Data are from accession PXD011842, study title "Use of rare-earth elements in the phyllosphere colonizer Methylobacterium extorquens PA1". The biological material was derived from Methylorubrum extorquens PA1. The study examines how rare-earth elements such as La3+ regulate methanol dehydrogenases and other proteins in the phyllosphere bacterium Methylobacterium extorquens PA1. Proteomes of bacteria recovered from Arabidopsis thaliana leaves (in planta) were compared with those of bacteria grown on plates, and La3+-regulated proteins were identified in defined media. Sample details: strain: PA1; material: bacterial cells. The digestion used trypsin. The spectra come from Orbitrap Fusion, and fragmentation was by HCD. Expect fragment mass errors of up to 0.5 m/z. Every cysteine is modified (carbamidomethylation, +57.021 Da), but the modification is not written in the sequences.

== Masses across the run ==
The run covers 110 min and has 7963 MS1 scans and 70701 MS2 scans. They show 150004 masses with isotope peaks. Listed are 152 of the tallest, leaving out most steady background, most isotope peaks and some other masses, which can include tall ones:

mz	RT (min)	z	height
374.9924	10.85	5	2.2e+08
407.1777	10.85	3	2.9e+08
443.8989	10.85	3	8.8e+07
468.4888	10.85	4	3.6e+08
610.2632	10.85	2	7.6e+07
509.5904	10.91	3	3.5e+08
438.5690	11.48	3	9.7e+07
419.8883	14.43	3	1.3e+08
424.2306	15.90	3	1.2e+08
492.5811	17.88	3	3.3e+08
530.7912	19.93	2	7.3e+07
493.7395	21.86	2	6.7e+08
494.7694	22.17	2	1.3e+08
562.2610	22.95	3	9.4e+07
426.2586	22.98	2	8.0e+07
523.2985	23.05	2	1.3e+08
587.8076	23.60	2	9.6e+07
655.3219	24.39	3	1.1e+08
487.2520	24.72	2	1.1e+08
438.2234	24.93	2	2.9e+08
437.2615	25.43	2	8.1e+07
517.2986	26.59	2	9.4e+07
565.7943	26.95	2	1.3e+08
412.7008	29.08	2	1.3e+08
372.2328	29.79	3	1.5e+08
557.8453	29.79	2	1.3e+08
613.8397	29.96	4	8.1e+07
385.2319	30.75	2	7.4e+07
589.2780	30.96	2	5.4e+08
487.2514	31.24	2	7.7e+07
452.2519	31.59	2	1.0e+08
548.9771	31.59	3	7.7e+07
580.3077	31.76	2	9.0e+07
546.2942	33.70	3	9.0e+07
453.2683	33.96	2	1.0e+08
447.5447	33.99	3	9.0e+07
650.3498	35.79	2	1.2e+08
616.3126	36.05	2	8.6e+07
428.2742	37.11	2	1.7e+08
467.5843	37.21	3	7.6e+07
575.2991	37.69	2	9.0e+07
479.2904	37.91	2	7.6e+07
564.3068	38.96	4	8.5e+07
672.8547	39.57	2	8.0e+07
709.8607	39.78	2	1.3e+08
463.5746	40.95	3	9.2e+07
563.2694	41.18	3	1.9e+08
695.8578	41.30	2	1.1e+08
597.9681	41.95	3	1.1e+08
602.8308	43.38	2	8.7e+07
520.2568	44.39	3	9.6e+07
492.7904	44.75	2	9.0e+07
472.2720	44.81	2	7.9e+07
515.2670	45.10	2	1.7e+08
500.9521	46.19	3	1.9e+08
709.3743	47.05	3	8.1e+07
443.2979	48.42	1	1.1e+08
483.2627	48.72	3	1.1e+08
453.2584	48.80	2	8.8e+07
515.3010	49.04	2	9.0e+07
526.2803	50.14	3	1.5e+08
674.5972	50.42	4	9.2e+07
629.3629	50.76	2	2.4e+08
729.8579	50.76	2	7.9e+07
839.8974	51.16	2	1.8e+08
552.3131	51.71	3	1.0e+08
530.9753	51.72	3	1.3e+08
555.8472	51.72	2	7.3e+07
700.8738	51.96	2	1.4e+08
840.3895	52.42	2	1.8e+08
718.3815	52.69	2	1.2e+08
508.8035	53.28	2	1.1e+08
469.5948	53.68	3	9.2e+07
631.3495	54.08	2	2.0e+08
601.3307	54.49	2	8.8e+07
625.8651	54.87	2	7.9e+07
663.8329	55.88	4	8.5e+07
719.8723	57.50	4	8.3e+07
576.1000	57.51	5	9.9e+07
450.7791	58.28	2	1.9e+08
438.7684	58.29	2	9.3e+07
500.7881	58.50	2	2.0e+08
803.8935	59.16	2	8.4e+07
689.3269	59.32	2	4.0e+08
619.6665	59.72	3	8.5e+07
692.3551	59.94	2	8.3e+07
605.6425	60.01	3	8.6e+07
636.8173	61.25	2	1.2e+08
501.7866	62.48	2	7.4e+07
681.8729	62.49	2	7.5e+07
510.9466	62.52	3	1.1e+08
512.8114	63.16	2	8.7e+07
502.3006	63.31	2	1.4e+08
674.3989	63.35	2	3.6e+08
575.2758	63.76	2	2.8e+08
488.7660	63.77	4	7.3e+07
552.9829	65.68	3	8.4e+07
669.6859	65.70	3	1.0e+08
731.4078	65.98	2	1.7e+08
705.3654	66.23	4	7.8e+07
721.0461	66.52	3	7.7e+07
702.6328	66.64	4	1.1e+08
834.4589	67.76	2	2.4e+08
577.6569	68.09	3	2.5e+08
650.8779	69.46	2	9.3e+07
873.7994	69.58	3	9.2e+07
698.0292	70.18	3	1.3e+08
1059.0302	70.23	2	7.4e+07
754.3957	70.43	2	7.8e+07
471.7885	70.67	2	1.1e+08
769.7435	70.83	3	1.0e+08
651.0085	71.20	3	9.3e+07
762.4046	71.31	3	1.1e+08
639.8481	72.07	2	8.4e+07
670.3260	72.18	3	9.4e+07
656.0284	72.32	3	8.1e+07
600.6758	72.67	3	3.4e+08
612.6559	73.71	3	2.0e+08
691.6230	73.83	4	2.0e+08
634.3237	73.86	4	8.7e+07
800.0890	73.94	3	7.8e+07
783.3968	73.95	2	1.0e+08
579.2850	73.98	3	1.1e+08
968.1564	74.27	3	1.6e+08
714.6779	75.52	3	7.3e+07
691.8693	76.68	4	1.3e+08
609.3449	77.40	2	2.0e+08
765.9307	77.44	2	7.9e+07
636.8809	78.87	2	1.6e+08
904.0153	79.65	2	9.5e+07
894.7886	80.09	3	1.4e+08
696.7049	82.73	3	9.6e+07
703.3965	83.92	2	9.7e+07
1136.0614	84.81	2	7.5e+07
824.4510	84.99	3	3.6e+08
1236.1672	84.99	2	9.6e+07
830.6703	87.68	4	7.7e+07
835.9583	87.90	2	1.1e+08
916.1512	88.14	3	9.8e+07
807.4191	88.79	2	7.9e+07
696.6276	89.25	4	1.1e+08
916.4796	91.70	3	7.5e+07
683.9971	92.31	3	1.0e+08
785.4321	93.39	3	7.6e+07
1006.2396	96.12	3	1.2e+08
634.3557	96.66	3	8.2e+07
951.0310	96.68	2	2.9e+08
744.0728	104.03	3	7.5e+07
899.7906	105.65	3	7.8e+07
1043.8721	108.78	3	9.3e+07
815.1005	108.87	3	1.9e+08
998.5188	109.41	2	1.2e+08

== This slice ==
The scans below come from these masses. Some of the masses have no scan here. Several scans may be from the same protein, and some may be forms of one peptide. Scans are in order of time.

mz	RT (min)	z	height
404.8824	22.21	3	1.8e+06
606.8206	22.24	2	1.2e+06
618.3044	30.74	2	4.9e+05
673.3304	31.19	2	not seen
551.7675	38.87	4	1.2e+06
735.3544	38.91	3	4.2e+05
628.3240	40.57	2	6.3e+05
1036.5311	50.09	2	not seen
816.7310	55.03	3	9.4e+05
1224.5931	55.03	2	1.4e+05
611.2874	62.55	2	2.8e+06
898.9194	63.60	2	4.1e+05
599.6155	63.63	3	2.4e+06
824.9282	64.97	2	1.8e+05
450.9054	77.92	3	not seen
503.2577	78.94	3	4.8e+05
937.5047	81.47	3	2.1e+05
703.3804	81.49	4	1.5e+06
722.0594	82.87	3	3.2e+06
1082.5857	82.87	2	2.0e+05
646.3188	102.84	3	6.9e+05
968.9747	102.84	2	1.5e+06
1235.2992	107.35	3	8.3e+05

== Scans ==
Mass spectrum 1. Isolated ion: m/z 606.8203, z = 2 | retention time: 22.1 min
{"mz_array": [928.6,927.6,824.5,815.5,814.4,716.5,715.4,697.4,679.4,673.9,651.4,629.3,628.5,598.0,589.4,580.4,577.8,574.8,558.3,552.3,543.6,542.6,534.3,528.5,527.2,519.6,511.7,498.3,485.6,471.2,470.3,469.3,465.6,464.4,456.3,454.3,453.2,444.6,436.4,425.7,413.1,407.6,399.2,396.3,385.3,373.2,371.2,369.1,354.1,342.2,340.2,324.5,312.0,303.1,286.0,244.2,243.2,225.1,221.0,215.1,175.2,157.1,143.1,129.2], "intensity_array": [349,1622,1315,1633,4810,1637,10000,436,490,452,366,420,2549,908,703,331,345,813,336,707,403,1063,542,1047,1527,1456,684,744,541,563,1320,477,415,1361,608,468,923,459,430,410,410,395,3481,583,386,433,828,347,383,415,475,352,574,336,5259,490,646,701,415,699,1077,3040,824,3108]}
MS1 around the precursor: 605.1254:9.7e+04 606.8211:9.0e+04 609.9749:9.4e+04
Annotation: y1 175.2; y5 527.2; y6 628.5; y7 715.4; y8 814.4; y9 927.6; y9(2+) 464.4; b2 157.1; b3 286.0; b4 399.2; b5 498.3; y3-17 396.3; y4-17 453.2; y7-18 697.4; a2 129.2; a4 371.2; y4 or a5 470.3; parent-18(2+) 598.0; y6+i 629.3; y7+i 716.5; y8+i 815.5; y9+i 928.6
Best candidate: GVELVSTGGTHR
How sure: 99%
From: Bifunctional purine biosynthesis protein PurH (purH, B7KPP2, Methylorubrum extorquens)

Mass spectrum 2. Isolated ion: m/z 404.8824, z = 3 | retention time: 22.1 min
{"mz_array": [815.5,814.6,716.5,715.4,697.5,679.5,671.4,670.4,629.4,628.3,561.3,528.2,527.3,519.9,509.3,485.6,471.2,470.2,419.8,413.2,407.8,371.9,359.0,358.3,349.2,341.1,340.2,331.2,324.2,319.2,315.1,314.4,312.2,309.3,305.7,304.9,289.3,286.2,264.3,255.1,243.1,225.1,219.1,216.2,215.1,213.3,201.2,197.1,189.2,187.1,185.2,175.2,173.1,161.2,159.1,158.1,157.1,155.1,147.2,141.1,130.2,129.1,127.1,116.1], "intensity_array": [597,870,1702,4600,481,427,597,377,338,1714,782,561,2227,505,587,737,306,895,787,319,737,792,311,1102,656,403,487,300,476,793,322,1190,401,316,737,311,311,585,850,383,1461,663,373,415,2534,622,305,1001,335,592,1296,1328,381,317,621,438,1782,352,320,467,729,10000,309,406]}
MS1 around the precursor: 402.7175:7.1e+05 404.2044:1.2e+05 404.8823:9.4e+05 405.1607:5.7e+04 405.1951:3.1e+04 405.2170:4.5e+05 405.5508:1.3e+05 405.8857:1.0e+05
The same neutral mass as scan 1, at another charge and at about the same time. The peaks in common include scan 1's b3, y1, y5, y6, y7 and y8.
Annotation: y1 175.2; y2 312.2; y3 413.2; y4 470.2; y5 527.3; y5(2+) 264.3; y6 628.3; y7 715.4; y7(2+) 358.3; y8 814.6; y8(2+) 407.8; b3 286.2; y5-18 509.3; a2 129.1; b2 or y1-18 157.1; y4+i 471.2; y5+i 528.2; y6+i 629.4; y7+i 716.5
Best candidate: GVELVSTGGTHR
How sure: 99%
From: Bifunctional purine biosynthesis protein PurH (purH, B7KPP2, Methylorubrum extorquens)

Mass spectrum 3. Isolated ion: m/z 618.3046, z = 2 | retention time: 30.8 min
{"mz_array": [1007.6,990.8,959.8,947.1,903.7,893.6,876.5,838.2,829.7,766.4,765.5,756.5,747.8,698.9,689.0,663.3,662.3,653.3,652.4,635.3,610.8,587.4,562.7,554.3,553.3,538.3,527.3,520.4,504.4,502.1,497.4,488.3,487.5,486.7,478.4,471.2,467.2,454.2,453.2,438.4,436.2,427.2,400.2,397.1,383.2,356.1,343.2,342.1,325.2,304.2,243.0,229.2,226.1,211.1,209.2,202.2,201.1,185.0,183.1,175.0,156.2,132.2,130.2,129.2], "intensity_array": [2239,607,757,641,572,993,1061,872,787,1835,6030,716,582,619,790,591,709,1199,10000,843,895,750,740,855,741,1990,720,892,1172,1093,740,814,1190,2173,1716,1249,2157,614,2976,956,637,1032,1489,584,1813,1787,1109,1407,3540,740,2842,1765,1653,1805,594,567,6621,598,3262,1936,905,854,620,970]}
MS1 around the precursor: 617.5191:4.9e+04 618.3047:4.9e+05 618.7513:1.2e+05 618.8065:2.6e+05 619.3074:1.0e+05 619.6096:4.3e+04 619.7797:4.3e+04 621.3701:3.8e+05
Annotation: y1 175.0; y2 304.2; y3 467.2; y4 538.3; y5 652.4; y6 765.5; y6(2+) 383.2; y7 893.6; y8 1007.6; y8(2+) 504.4; b2 229.2; b4 471.2; y4-18 520.4; y5-17 635.3; y7-17 876.5; b2-18 211.1; b3-18 325.2; b4-18 453.2; a2 201.1; y5+i 653.3; y6+i 766.4
Best candidate: EVNQINAYER
How sure: 99%
From: Membrane protein insertase YidC (yidC, A9W590, Methylorubrum extorquens)

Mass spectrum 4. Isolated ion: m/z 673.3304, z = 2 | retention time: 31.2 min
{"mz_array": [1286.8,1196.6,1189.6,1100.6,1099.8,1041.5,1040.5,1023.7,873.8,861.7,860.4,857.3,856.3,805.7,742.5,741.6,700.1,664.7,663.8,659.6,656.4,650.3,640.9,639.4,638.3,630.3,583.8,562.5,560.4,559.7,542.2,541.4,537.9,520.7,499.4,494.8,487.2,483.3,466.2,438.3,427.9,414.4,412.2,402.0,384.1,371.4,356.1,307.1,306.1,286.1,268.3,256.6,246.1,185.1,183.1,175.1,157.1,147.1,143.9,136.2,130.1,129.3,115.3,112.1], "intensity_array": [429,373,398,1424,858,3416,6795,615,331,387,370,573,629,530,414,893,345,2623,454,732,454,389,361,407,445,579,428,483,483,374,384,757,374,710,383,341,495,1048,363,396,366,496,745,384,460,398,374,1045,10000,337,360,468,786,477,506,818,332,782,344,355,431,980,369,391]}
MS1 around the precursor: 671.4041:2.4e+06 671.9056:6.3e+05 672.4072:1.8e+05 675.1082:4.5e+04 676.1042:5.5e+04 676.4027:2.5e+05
Annotation: y1 175.1; y2 306.1; y11 1189.6; b4 412.2; b5 541.4; b7 741.6; b10 1040.5; y1-18 157.1; y10-18 1100.6; a1 129.3; b7+i 742.5; b10+i 1041.5
Best candidate: RAPSEAELADMR
How sure: 99%
From: Bifunctional purine biosynthesis protein PurH (purH, B7KPP2, Methylorubrum extorquens)

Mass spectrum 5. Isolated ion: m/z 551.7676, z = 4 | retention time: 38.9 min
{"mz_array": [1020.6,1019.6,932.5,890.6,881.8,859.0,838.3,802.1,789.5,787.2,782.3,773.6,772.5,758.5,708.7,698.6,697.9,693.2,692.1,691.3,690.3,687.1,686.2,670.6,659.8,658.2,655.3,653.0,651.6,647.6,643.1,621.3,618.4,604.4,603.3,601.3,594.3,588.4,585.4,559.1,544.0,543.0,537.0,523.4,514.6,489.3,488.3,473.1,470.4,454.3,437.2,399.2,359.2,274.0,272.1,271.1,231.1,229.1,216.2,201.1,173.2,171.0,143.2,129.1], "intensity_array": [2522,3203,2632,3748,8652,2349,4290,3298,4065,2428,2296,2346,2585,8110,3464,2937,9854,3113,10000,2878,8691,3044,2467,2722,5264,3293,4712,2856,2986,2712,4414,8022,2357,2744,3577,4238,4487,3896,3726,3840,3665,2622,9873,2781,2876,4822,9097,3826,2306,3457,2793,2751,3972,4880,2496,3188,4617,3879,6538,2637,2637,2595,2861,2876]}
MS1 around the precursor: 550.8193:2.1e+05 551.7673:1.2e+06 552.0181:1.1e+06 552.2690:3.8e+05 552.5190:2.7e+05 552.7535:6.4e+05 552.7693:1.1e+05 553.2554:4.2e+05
Annotation: y3 359.2; y4 488.3; y5 603.3; y6 690.3; y7 789.5; y8 890.6; y9 1019.6; y14(2+) 838.3; y14(3+) 559.1; y15(2+) 881.8; y16(3+) 621.3; y18(3+) 697.9; b2 229.1; b11(2+) 658.2; b15(2+) 859.0; a2 201.1; y13-18(2+) or y7-17 772.5; y6+i 691.3; y9+i 1020.6
Best candidate: IDDVSLKNYHETVSDESPR
How sure: 99%
From: Membrane protein insertase YidC (yidC, A9W590, Methylorubrum extorquens)

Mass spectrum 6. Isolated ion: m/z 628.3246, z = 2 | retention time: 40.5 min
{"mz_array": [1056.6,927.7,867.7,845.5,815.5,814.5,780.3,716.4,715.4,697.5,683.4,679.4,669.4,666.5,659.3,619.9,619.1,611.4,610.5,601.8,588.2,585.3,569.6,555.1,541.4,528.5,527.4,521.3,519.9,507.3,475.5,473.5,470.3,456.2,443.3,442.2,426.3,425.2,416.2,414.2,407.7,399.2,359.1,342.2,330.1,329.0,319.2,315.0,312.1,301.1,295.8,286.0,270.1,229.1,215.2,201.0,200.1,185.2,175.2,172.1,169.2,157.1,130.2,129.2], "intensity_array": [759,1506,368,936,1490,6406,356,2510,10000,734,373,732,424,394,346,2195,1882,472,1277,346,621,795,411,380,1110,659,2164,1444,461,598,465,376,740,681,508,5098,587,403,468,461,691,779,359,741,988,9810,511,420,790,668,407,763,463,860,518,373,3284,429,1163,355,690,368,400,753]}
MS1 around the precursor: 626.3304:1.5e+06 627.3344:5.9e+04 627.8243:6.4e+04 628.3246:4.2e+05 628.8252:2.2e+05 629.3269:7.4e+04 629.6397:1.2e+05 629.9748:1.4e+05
Compared with scan 1, this peptide measures about 43.01 Da heavier. The peaks in common include that scan's y1, y5, y7, y8 and y9. Shifted by that mass: that scan's b2 to 200.1, b3 to 329.0, b4 to 442.2, b5 to 541.4.
Annotation: y1 175.2; y2 312.1; y4 470.3; y5 527.4; y7 715.4; y8 814.5; y9 927.7; y10 1056.6; b2 200.1; b3 329.0; b4 442.2; b5 541.4; y1-18 157.1; y7-18 697.5; a2 172.1; a3 301.1; a4 414.2; b6-18 or y6-18 610.5; parent-18(2+) 619.1; b4+i 443.3; y5+i 528.5; y7+i 716.4; y8+i 815.5
Best candidate: (carb)-GVELVSTGGTHR
How sure: 85%
Close rivals: another sequence or form (prob. 15%)
From: Bifunctional purine biosynthesis protein PurH (purH, B7KPP2, Methylorubrum extorquens)

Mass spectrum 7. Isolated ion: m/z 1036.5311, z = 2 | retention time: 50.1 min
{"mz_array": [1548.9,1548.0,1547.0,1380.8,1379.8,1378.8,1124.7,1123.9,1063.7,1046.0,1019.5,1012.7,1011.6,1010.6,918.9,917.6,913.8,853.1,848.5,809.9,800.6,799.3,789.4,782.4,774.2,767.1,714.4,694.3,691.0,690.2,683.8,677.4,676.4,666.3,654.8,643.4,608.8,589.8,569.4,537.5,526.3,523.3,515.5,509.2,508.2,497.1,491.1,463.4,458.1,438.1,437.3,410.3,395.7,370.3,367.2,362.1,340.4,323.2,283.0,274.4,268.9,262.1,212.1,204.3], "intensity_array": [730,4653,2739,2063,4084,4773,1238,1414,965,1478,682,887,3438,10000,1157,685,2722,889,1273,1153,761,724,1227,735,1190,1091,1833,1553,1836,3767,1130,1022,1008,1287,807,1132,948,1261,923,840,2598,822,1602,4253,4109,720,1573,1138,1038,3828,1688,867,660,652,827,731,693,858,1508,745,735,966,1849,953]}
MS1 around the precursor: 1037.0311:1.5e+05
Annotation: y2 262.1; y5 515.5; y6 643.4; y7 714.4; y10 913.8; y11 1010.6; y12 1123.9; y15 1378.8; y15(2+) 690.2; y17 1547.0; y18(2+) 809.9; b6 526.3; b8 694.3; b10 848.5; y11-18(2+) 497.1; y18-18(2+) 800.6; b4-18 323.2; b5-18 437.3; b5-17 438.1; b6-18 508.2; b6-17 509.2; b8-18 676.4; b8-17 677.4; a8 666.3; y17(2+) or b9-17 774.2; y11+i 1011.6; y12+i 1124.7; y15+i 1379.8
Best candidate: EGGPNAPAPGTLPGAAAQGPVSR
How sure: 99%
From: Membrane protein insertase YidC (yidC, A9W590, Methylorubrum extorquens)

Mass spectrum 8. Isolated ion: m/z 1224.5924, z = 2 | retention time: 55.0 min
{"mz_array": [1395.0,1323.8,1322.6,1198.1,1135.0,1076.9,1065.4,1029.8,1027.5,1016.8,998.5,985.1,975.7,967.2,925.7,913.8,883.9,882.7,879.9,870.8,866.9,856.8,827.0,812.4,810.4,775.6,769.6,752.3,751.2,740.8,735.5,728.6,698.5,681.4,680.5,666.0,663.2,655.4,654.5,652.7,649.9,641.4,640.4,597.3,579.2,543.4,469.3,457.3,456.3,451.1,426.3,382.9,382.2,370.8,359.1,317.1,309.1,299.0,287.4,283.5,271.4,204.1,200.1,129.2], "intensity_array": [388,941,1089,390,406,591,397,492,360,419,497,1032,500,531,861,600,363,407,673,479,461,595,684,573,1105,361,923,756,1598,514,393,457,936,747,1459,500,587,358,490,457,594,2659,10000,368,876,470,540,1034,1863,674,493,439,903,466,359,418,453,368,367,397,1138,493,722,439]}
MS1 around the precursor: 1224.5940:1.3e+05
Annotation: y3 359.1; y4 456.3; y5 543.4; y6 640.4; y8 810.4; y9 925.7; y13 1322.6; b4 382.2; b5 469.3; b6 597.3; b7 698.5; b8 769.6; b10 998.5; y7-18 735.5; b5-18 451.1; b6-18 579.2; b7-18 680.5; b8-18 751.2; a11 1027.5; y6+i 641.4; y13+i 1323.8
Best candidate: (pyro)-QAAQSQTAQTGAPQTADGIPSPSPR
How sure: 99%
From: Membrane protein insertase YidC (yidC, A9W590, Methylorubrum extorquens)

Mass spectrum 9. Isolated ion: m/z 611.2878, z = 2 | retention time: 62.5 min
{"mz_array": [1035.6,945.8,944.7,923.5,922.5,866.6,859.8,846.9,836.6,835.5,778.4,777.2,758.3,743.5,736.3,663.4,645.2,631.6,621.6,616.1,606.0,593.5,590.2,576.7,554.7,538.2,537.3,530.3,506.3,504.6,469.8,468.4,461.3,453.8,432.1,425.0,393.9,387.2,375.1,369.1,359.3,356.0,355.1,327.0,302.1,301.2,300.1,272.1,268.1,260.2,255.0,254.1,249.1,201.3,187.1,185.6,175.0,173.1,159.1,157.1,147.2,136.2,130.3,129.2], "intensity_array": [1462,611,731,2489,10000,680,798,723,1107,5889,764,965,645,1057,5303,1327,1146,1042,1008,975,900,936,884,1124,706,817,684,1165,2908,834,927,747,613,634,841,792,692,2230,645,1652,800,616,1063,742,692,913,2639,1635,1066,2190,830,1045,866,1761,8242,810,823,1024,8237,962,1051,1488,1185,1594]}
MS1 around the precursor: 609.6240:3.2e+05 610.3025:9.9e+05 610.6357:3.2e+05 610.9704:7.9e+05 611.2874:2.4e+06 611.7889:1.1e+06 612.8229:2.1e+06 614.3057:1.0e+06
Annotation: y1 147.2; y2 260.2; y3 375.1; y4 506.3; y6 736.3; y7 835.5; y8 922.5; y9 1035.6; b2 187.1; b3 300.1; b4 387.2; y1-18 129.2; b5-18 468.4; a2 159.1; a3 272.1; a4 359.3; y7+i 836.6; y8+i 923.5
Best candidate: DALSVDDMDLK
How sure: 99%
From: Bifunctional purine biosynthesis protein PurH (purH, B7KPP2, Methylorubrum extorquens)

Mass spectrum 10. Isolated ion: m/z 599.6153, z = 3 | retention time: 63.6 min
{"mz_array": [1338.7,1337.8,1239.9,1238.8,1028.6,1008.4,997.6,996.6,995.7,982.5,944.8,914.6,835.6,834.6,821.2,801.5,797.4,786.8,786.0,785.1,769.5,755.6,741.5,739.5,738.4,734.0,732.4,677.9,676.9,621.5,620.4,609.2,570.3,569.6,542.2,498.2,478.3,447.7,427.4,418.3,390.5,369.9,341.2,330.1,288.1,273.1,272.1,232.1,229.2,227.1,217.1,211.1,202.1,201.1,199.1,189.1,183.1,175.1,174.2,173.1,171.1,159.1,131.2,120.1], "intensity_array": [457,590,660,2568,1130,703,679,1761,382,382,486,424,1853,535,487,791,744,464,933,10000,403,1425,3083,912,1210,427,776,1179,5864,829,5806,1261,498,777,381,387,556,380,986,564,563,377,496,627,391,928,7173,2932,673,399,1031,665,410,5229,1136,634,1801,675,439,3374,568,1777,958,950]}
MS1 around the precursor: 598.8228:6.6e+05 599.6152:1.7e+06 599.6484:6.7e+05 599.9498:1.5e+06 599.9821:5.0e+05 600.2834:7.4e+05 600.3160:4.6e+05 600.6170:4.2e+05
Annotation: y1 175.1; y2 232.1; y4 478.3; y5 609.2; y6 738.4; y6(2+) 369.9; y7 835.6; y7(2+) 418.3; y8 982.5; y10(2+) 620.4; y11(2+) 676.9; y12(2+) 741.5; y13(2+) 785.1; y14(2+) 834.6; b2 229.2; y12-18(2+) 732.4; b2-18 211.1; b4-18 427.4; b7-18 797.4; a2 201.1; a3 288.1; F immonium 120.1
Best candidate: EVSELTRFPEMMDGR
How sure: 99%
From: Bifunctional purine biosynthesis protein PurH (purH, B7KPP2, Methylorubrum extorquens)

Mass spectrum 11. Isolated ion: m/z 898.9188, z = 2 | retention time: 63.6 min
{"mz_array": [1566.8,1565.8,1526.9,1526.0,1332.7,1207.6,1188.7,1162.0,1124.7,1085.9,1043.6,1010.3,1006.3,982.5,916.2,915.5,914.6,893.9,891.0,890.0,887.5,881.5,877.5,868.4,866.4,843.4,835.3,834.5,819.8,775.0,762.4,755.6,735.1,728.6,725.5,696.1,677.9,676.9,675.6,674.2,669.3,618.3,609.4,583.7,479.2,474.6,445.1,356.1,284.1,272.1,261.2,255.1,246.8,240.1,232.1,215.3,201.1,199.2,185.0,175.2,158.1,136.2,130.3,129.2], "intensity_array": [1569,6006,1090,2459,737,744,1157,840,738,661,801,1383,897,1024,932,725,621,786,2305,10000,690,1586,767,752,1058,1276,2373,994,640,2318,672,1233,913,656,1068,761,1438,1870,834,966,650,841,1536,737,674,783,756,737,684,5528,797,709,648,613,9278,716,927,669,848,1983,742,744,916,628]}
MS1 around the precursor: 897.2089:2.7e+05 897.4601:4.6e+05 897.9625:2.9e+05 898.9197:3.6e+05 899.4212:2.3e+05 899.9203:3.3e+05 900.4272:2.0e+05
Same neutral mass as scan 10, at another charge and at about the same time. Shared peaks include scan 10's y1, y2, y5, y7, y8, y11(2+) and y14(2+).
Annotation: y1 175.2; y2 232.1; y5 609.4; y7 835.3; y8 982.5; y11(2+) 676.9; y14(2+) 834.5; b4 445.1; b10 1188.7; b13 1565.8; y1-17 158.1; y2-17 215.3; a2 201.1; parent-18(2+) 890.0; b13+i 1566.8
Best candidate: EVSELTRFPEMMDGR
How sure: 99%
From: Bifunctional purine biosynthesis protein PurH (purH, B7KPP2, Methylorubrum extorquens)

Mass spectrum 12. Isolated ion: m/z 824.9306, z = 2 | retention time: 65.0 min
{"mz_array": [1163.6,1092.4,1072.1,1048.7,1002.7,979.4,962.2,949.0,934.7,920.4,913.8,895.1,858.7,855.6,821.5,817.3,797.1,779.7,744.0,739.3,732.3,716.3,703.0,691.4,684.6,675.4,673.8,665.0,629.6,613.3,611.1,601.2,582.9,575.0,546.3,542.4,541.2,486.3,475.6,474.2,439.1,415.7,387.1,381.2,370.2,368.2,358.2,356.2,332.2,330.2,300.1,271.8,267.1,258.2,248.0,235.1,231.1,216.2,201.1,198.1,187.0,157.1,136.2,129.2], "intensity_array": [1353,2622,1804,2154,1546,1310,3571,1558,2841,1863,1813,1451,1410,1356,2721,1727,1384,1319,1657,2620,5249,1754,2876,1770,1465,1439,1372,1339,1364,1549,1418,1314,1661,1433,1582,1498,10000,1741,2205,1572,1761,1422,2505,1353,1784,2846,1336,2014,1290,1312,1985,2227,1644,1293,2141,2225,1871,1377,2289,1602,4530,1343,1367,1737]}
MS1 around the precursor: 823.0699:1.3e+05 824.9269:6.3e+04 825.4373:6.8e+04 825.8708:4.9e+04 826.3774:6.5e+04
Annotation: y2 248.0; y10 1163.6; y12(2+) 675.4; y13(2+) 732.3; b2 187.0; b3 300.1; b4 387.1; b5 486.3; b6 601.2; b7 716.3; b9 962.2; y2-17 231.1
Best candidate: DALSVDDMDLKVVTK
How sure: 45%
Close rivals: another sequence or form (prob. 55%)
From: Bifunctional purine biosynthesis protein PurH (purH, B7KPP2, Methylorubrum extorquens), if the peptide is right

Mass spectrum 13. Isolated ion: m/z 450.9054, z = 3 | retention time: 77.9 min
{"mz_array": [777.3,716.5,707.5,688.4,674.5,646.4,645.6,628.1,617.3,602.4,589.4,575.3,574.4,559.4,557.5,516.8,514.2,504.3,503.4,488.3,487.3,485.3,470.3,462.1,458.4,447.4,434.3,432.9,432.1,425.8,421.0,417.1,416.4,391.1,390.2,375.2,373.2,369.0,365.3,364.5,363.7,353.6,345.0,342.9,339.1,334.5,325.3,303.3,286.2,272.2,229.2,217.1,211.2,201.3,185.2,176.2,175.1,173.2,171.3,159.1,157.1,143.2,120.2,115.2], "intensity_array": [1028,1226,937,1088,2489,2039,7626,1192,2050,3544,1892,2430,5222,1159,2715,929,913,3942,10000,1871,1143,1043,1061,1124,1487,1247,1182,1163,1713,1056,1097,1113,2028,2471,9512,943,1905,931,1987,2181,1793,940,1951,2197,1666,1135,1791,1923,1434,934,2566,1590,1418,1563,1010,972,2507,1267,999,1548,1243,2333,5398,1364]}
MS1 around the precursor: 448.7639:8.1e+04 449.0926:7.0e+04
Annotation: y1 175.1; y2 303.3; y3 390.2; y4 503.4; y5 574.4; y6 645.6; y7 716.5; b2 159.1; b3 272.2; b5 488.3; y2-17 286.2; y4-18 485.3; b5-18 470.3; b7-18 688.4; F immonium 120.2; y3+i 391.1; y4+i 504.3; y5+i 575.3; y6+i 646.4
Best candidate: TGLTDFAAALSQR
How sure: 99%
From: Bifunctional purine biosynthesis protein PurH (purH, B7KPP2, Methylorubrum extorquens)

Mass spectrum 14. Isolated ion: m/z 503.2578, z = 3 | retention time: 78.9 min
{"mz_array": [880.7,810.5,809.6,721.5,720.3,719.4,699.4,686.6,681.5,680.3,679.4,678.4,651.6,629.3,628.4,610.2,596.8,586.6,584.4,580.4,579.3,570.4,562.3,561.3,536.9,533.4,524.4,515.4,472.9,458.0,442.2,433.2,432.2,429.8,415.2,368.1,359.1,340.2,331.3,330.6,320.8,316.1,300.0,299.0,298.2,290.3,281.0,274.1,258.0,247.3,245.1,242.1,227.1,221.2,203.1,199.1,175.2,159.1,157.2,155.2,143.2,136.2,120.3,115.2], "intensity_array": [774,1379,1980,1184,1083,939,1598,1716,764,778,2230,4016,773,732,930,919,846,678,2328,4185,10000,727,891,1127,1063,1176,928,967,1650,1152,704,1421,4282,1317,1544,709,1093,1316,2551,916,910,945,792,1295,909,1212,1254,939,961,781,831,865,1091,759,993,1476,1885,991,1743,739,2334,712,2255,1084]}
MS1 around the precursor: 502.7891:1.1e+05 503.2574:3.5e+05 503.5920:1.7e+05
Annotation: y1 175.2; y2 274.1; y3 331.3; y4 432.2; y5 579.3; y5(2+) 290.3; y6 678.4; y7 809.6; y8 880.7; b2 143.2; b6 515.4; b7 628.4; b8 699.4; y1-18 157.2; a2 115.2; y11(2+) or y5-18 561.3; F immonium 120.3; y4+i 433.2; y5+i 580.4; y6+i 679.4
Best candidate: AADEAGLAMVFTGVR
How sure: 99%
From: Bifunctional purine biosynthesis protein PurH (purH, B7KPP2, Methylorubrum extorquens)

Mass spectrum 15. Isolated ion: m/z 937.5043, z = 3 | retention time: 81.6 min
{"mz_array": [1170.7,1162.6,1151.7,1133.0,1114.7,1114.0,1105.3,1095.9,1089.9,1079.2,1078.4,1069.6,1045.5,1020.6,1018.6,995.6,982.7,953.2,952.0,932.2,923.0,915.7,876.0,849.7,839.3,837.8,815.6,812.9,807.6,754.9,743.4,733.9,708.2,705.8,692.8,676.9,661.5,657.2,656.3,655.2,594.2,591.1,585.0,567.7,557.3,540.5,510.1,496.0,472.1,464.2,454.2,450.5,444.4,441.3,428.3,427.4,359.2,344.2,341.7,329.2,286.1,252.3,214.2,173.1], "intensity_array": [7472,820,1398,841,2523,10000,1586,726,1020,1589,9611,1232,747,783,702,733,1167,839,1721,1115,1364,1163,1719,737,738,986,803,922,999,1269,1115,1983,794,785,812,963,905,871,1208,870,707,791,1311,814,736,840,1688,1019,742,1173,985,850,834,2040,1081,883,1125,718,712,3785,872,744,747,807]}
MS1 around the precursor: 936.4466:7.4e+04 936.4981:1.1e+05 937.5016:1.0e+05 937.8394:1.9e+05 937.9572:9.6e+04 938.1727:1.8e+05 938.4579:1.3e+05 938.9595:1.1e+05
Annotation: y3 450.5; y9 1018.6; y16(2+) 923.0; y19(2+) 1078.4; y20(2+) 1114.0; b4 359.2; b5 472.1; b7 656.3; b7(2+) 329.2; b16(2+) 839.3; b19(2+) 982.7; y2-17 286.1; y18-18(2+) 1020.6; b5-18 454.2; b11-18 1045.5; a6 557.3
Best candidate: ADGDLLAPGRPLTLTWDNGQGLVFKR
How sure: 90%
From: Membrane protein insertase YidC (yidC, A9W590, Methylorubrum extorquens)

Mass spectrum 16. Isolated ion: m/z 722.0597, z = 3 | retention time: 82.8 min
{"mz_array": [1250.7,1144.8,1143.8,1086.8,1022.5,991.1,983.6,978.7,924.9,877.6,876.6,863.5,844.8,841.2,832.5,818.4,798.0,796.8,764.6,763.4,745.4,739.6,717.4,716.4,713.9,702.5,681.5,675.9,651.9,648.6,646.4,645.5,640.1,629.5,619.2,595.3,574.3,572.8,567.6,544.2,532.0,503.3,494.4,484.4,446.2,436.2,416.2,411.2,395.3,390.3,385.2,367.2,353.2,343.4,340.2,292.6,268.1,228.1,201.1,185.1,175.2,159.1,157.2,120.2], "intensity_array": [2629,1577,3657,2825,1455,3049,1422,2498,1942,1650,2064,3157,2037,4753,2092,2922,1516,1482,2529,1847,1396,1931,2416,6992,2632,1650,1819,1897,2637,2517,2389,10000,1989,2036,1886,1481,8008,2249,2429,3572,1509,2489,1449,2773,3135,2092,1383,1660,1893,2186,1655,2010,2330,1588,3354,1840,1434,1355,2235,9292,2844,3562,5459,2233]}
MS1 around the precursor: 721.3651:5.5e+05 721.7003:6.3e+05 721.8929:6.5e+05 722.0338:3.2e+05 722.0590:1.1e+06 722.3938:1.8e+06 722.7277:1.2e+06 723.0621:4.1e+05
Compared with scan 13, the neutral mass is about 813.46 Da heavier. Recurring here: scan 13's y1, y3, y4, y5, y6 and y7.
Annotation: y1 175.2; y3 390.3; y4 503.3; y5 574.3; y6 645.5; y7 716.4; y8 863.5; y9 978.7; y13(2+) 675.9; y16(2+) 841.2; b2 185.1; b4 385.2; b5 484.4; b4-18 367.2; a2 or y1-18 157.2; F immonium 120.2; y6+i 646.4; y7+i 717.4
Best candidate: ALLSVSDKTGLTDFAAALSQR
How sure: 99%
From: Bifunctional purine biosynthesis protein PurH (purH, B7KPP2, Methylorubrum extorquens)

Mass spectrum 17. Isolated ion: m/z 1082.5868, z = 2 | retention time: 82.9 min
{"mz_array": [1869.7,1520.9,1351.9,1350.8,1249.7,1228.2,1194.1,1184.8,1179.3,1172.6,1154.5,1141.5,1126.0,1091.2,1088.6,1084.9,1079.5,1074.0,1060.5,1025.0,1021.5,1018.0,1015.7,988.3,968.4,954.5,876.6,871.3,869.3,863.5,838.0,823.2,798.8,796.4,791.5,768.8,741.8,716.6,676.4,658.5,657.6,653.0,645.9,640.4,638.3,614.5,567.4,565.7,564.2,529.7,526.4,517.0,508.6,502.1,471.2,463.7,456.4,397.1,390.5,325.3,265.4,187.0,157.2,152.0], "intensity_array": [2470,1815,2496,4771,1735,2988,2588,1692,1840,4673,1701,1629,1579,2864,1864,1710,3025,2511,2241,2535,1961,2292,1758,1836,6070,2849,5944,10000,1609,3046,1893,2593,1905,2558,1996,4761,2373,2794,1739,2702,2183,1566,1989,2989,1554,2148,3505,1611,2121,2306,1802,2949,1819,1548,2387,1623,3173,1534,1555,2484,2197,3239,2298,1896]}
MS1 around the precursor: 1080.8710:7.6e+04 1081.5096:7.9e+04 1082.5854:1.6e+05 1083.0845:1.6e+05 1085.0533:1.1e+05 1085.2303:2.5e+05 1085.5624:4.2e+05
Same neutral mass as scan 16, in a different charge state and at about the same time. The peaks in common include that scan's y3, y7 and y8.
Annotation: y3 390.5; y7 716.6; y8 863.5; y10 1079.5; y12 1249.7; y13 1350.8; b10-18 954.5; a5 456.4; a7 658.5; a2 or y1-18 157.2; b8-18 or b16(2+) 796.4; y13+i 1351.9
Best candidate: ALLSVSDKTGLTDFAAALSQR
How sure: 90%
From: Bifunctional purine biosynthesis protein PurH (purH, B7KPP2, Methylorubrum extorquens)

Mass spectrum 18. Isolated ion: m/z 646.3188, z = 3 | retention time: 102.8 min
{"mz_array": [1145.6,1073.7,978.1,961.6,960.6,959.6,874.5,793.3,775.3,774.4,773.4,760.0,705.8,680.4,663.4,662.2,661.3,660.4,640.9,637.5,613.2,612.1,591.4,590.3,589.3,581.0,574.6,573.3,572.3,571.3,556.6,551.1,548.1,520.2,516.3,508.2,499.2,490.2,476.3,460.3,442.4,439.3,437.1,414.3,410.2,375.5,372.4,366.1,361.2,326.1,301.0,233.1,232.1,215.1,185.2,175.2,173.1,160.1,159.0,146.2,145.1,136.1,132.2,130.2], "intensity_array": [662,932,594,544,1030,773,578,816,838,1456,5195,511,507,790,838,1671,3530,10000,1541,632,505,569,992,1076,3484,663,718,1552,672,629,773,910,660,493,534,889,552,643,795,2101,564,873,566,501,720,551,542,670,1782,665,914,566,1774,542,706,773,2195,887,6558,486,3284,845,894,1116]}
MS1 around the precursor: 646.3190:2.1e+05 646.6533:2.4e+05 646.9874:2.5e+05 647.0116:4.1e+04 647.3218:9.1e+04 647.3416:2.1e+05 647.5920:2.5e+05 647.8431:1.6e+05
Annotation: y1 175.2; y2 232.1; y3 361.2; y4 460.3; y5 589.3; y6 660.4; y7 773.4; y8 959.6; b2 173.1; b7 680.4; b8 793.3; y2-17 215.1; y5-18 571.3; b5-18 520.2; a2 145.1; Y immonium 136.1; W immonium 159.0; y5+i 590.3; y6+i 661.3; y7+i 774.4
Best candidate: TASYDAAIANWLAEVEGR
How sure: 99%
From: Bifunctional purine biosynthesis protein PurH (purH, B7KPP2, Methylorubrum extorquens)

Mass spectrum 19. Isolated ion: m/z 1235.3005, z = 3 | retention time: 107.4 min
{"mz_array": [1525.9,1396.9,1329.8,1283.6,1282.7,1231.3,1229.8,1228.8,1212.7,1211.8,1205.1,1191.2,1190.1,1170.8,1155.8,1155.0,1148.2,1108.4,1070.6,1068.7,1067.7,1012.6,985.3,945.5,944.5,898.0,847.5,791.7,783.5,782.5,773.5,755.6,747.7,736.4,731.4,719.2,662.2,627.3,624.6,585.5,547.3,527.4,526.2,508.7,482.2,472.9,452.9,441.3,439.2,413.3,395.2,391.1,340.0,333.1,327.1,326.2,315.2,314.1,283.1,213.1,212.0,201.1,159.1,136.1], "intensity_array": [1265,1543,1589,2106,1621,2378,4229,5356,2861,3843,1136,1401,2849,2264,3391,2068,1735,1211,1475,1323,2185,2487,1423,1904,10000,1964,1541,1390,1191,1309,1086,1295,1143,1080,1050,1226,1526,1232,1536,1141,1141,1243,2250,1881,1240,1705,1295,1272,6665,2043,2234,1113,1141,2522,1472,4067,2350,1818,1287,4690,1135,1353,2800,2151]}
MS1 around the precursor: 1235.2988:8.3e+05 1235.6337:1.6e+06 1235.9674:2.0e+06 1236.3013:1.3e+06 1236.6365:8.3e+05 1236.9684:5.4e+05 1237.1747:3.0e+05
Annotation: y2 333.1; y4 547.3; y5 662.2; y7 847.5; y8 944.5; y8(2+) 472.9; y12 1282.7; y13 1396.9; b2 213.1; b3 326.2; b4 439.2; b5 526.2; b11 1067.7; y2-18 315.2; y11 or b23(2+) 1211.8; Y immonium 136.1; W immonium 159.1; y8+i 945.5; b11+i 1068.7
Best candidate: IVLLSPTGTANPYYAEFGWVGANAGPLPNADTLWK
How sure: 90%
From: Membrane protein insertase YidC (yidC, A9W590, Methylorubrum extorquens)

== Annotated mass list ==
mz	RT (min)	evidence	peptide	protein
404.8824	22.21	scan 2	GVELVSTGGTHR	purH
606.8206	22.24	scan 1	GVELVSTGGTHR	purH
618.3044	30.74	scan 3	EVNQINAYER	yidC
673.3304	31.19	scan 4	RAPSEAELADMR	purH
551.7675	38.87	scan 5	IDDVSLKNYHETVSDESPR	yidC
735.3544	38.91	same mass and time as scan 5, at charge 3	IDDVSLKNYHETVSDESPR	yidC
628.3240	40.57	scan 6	(carb)-GVELVSTGGTHR	purH
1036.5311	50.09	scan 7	EGGPNAPAPGTLPGAAAQGPVSR	yidC
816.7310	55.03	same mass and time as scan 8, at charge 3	(pyro)-QAAQSQTAQTGAPQTADGIPSPSPR	yidC
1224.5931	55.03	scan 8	(pyro)-QAAQSQTAQTGAPQTADGIPSPSPR	yidC
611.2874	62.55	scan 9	DALSVDDMDLK	purH
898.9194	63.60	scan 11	EVSELTRFPEMMDGR	purH
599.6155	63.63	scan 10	EVSELTRFPEMMDGR	purH
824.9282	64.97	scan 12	DALSVDDMDLKVVTK (only a guess)	purH, if the peptide is right
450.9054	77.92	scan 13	TGLTDFAAALSQR	purH
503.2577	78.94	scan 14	AADEAGLAMVFTGVR	purH
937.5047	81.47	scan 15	ADGDLLAPGRPLTLTWDNGQGLVFKR	yidC
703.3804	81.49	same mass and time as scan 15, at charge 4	ADGDLLAPGRPLTLTWDNGQGLVFKR	yidC
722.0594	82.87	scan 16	ALLSVSDKTGLTDFAAALSQR	purH
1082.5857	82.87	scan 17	ALLSVSDKTGLTDFAAALSQR	purH
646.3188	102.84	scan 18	TASYDAAIANWLAEVEGR	purH
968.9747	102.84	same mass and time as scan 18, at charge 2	TASYDAAIANWLAEVEGR	purH
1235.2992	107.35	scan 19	IVLLSPTGTANPYYAEFGWVGANAGPLPNADTLWK	yidC

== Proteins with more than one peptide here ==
- Scans 1, 2, 4, 6, 9, 10, 11, 13, 14, 16, 17 and 18: 8 peptides of Bifunctional purine biosynthesis protein PurH (purH, B7KPP2, Methylorubrum extorquens). These scans cover residues 11-43, 54-68, 185-202, 388-398, 403-414 and 514-528 of its 532 residues. Scan 12 may belong here too.
- Scans 3, 5, 7, 8, 15 and 19: 6 peptides of Membrane protein insertase YidC (yidC, A9W590, Methylorubrum extorquens). These scans cover residues 36-83, 111-190 and 344-353 of its 616 residues.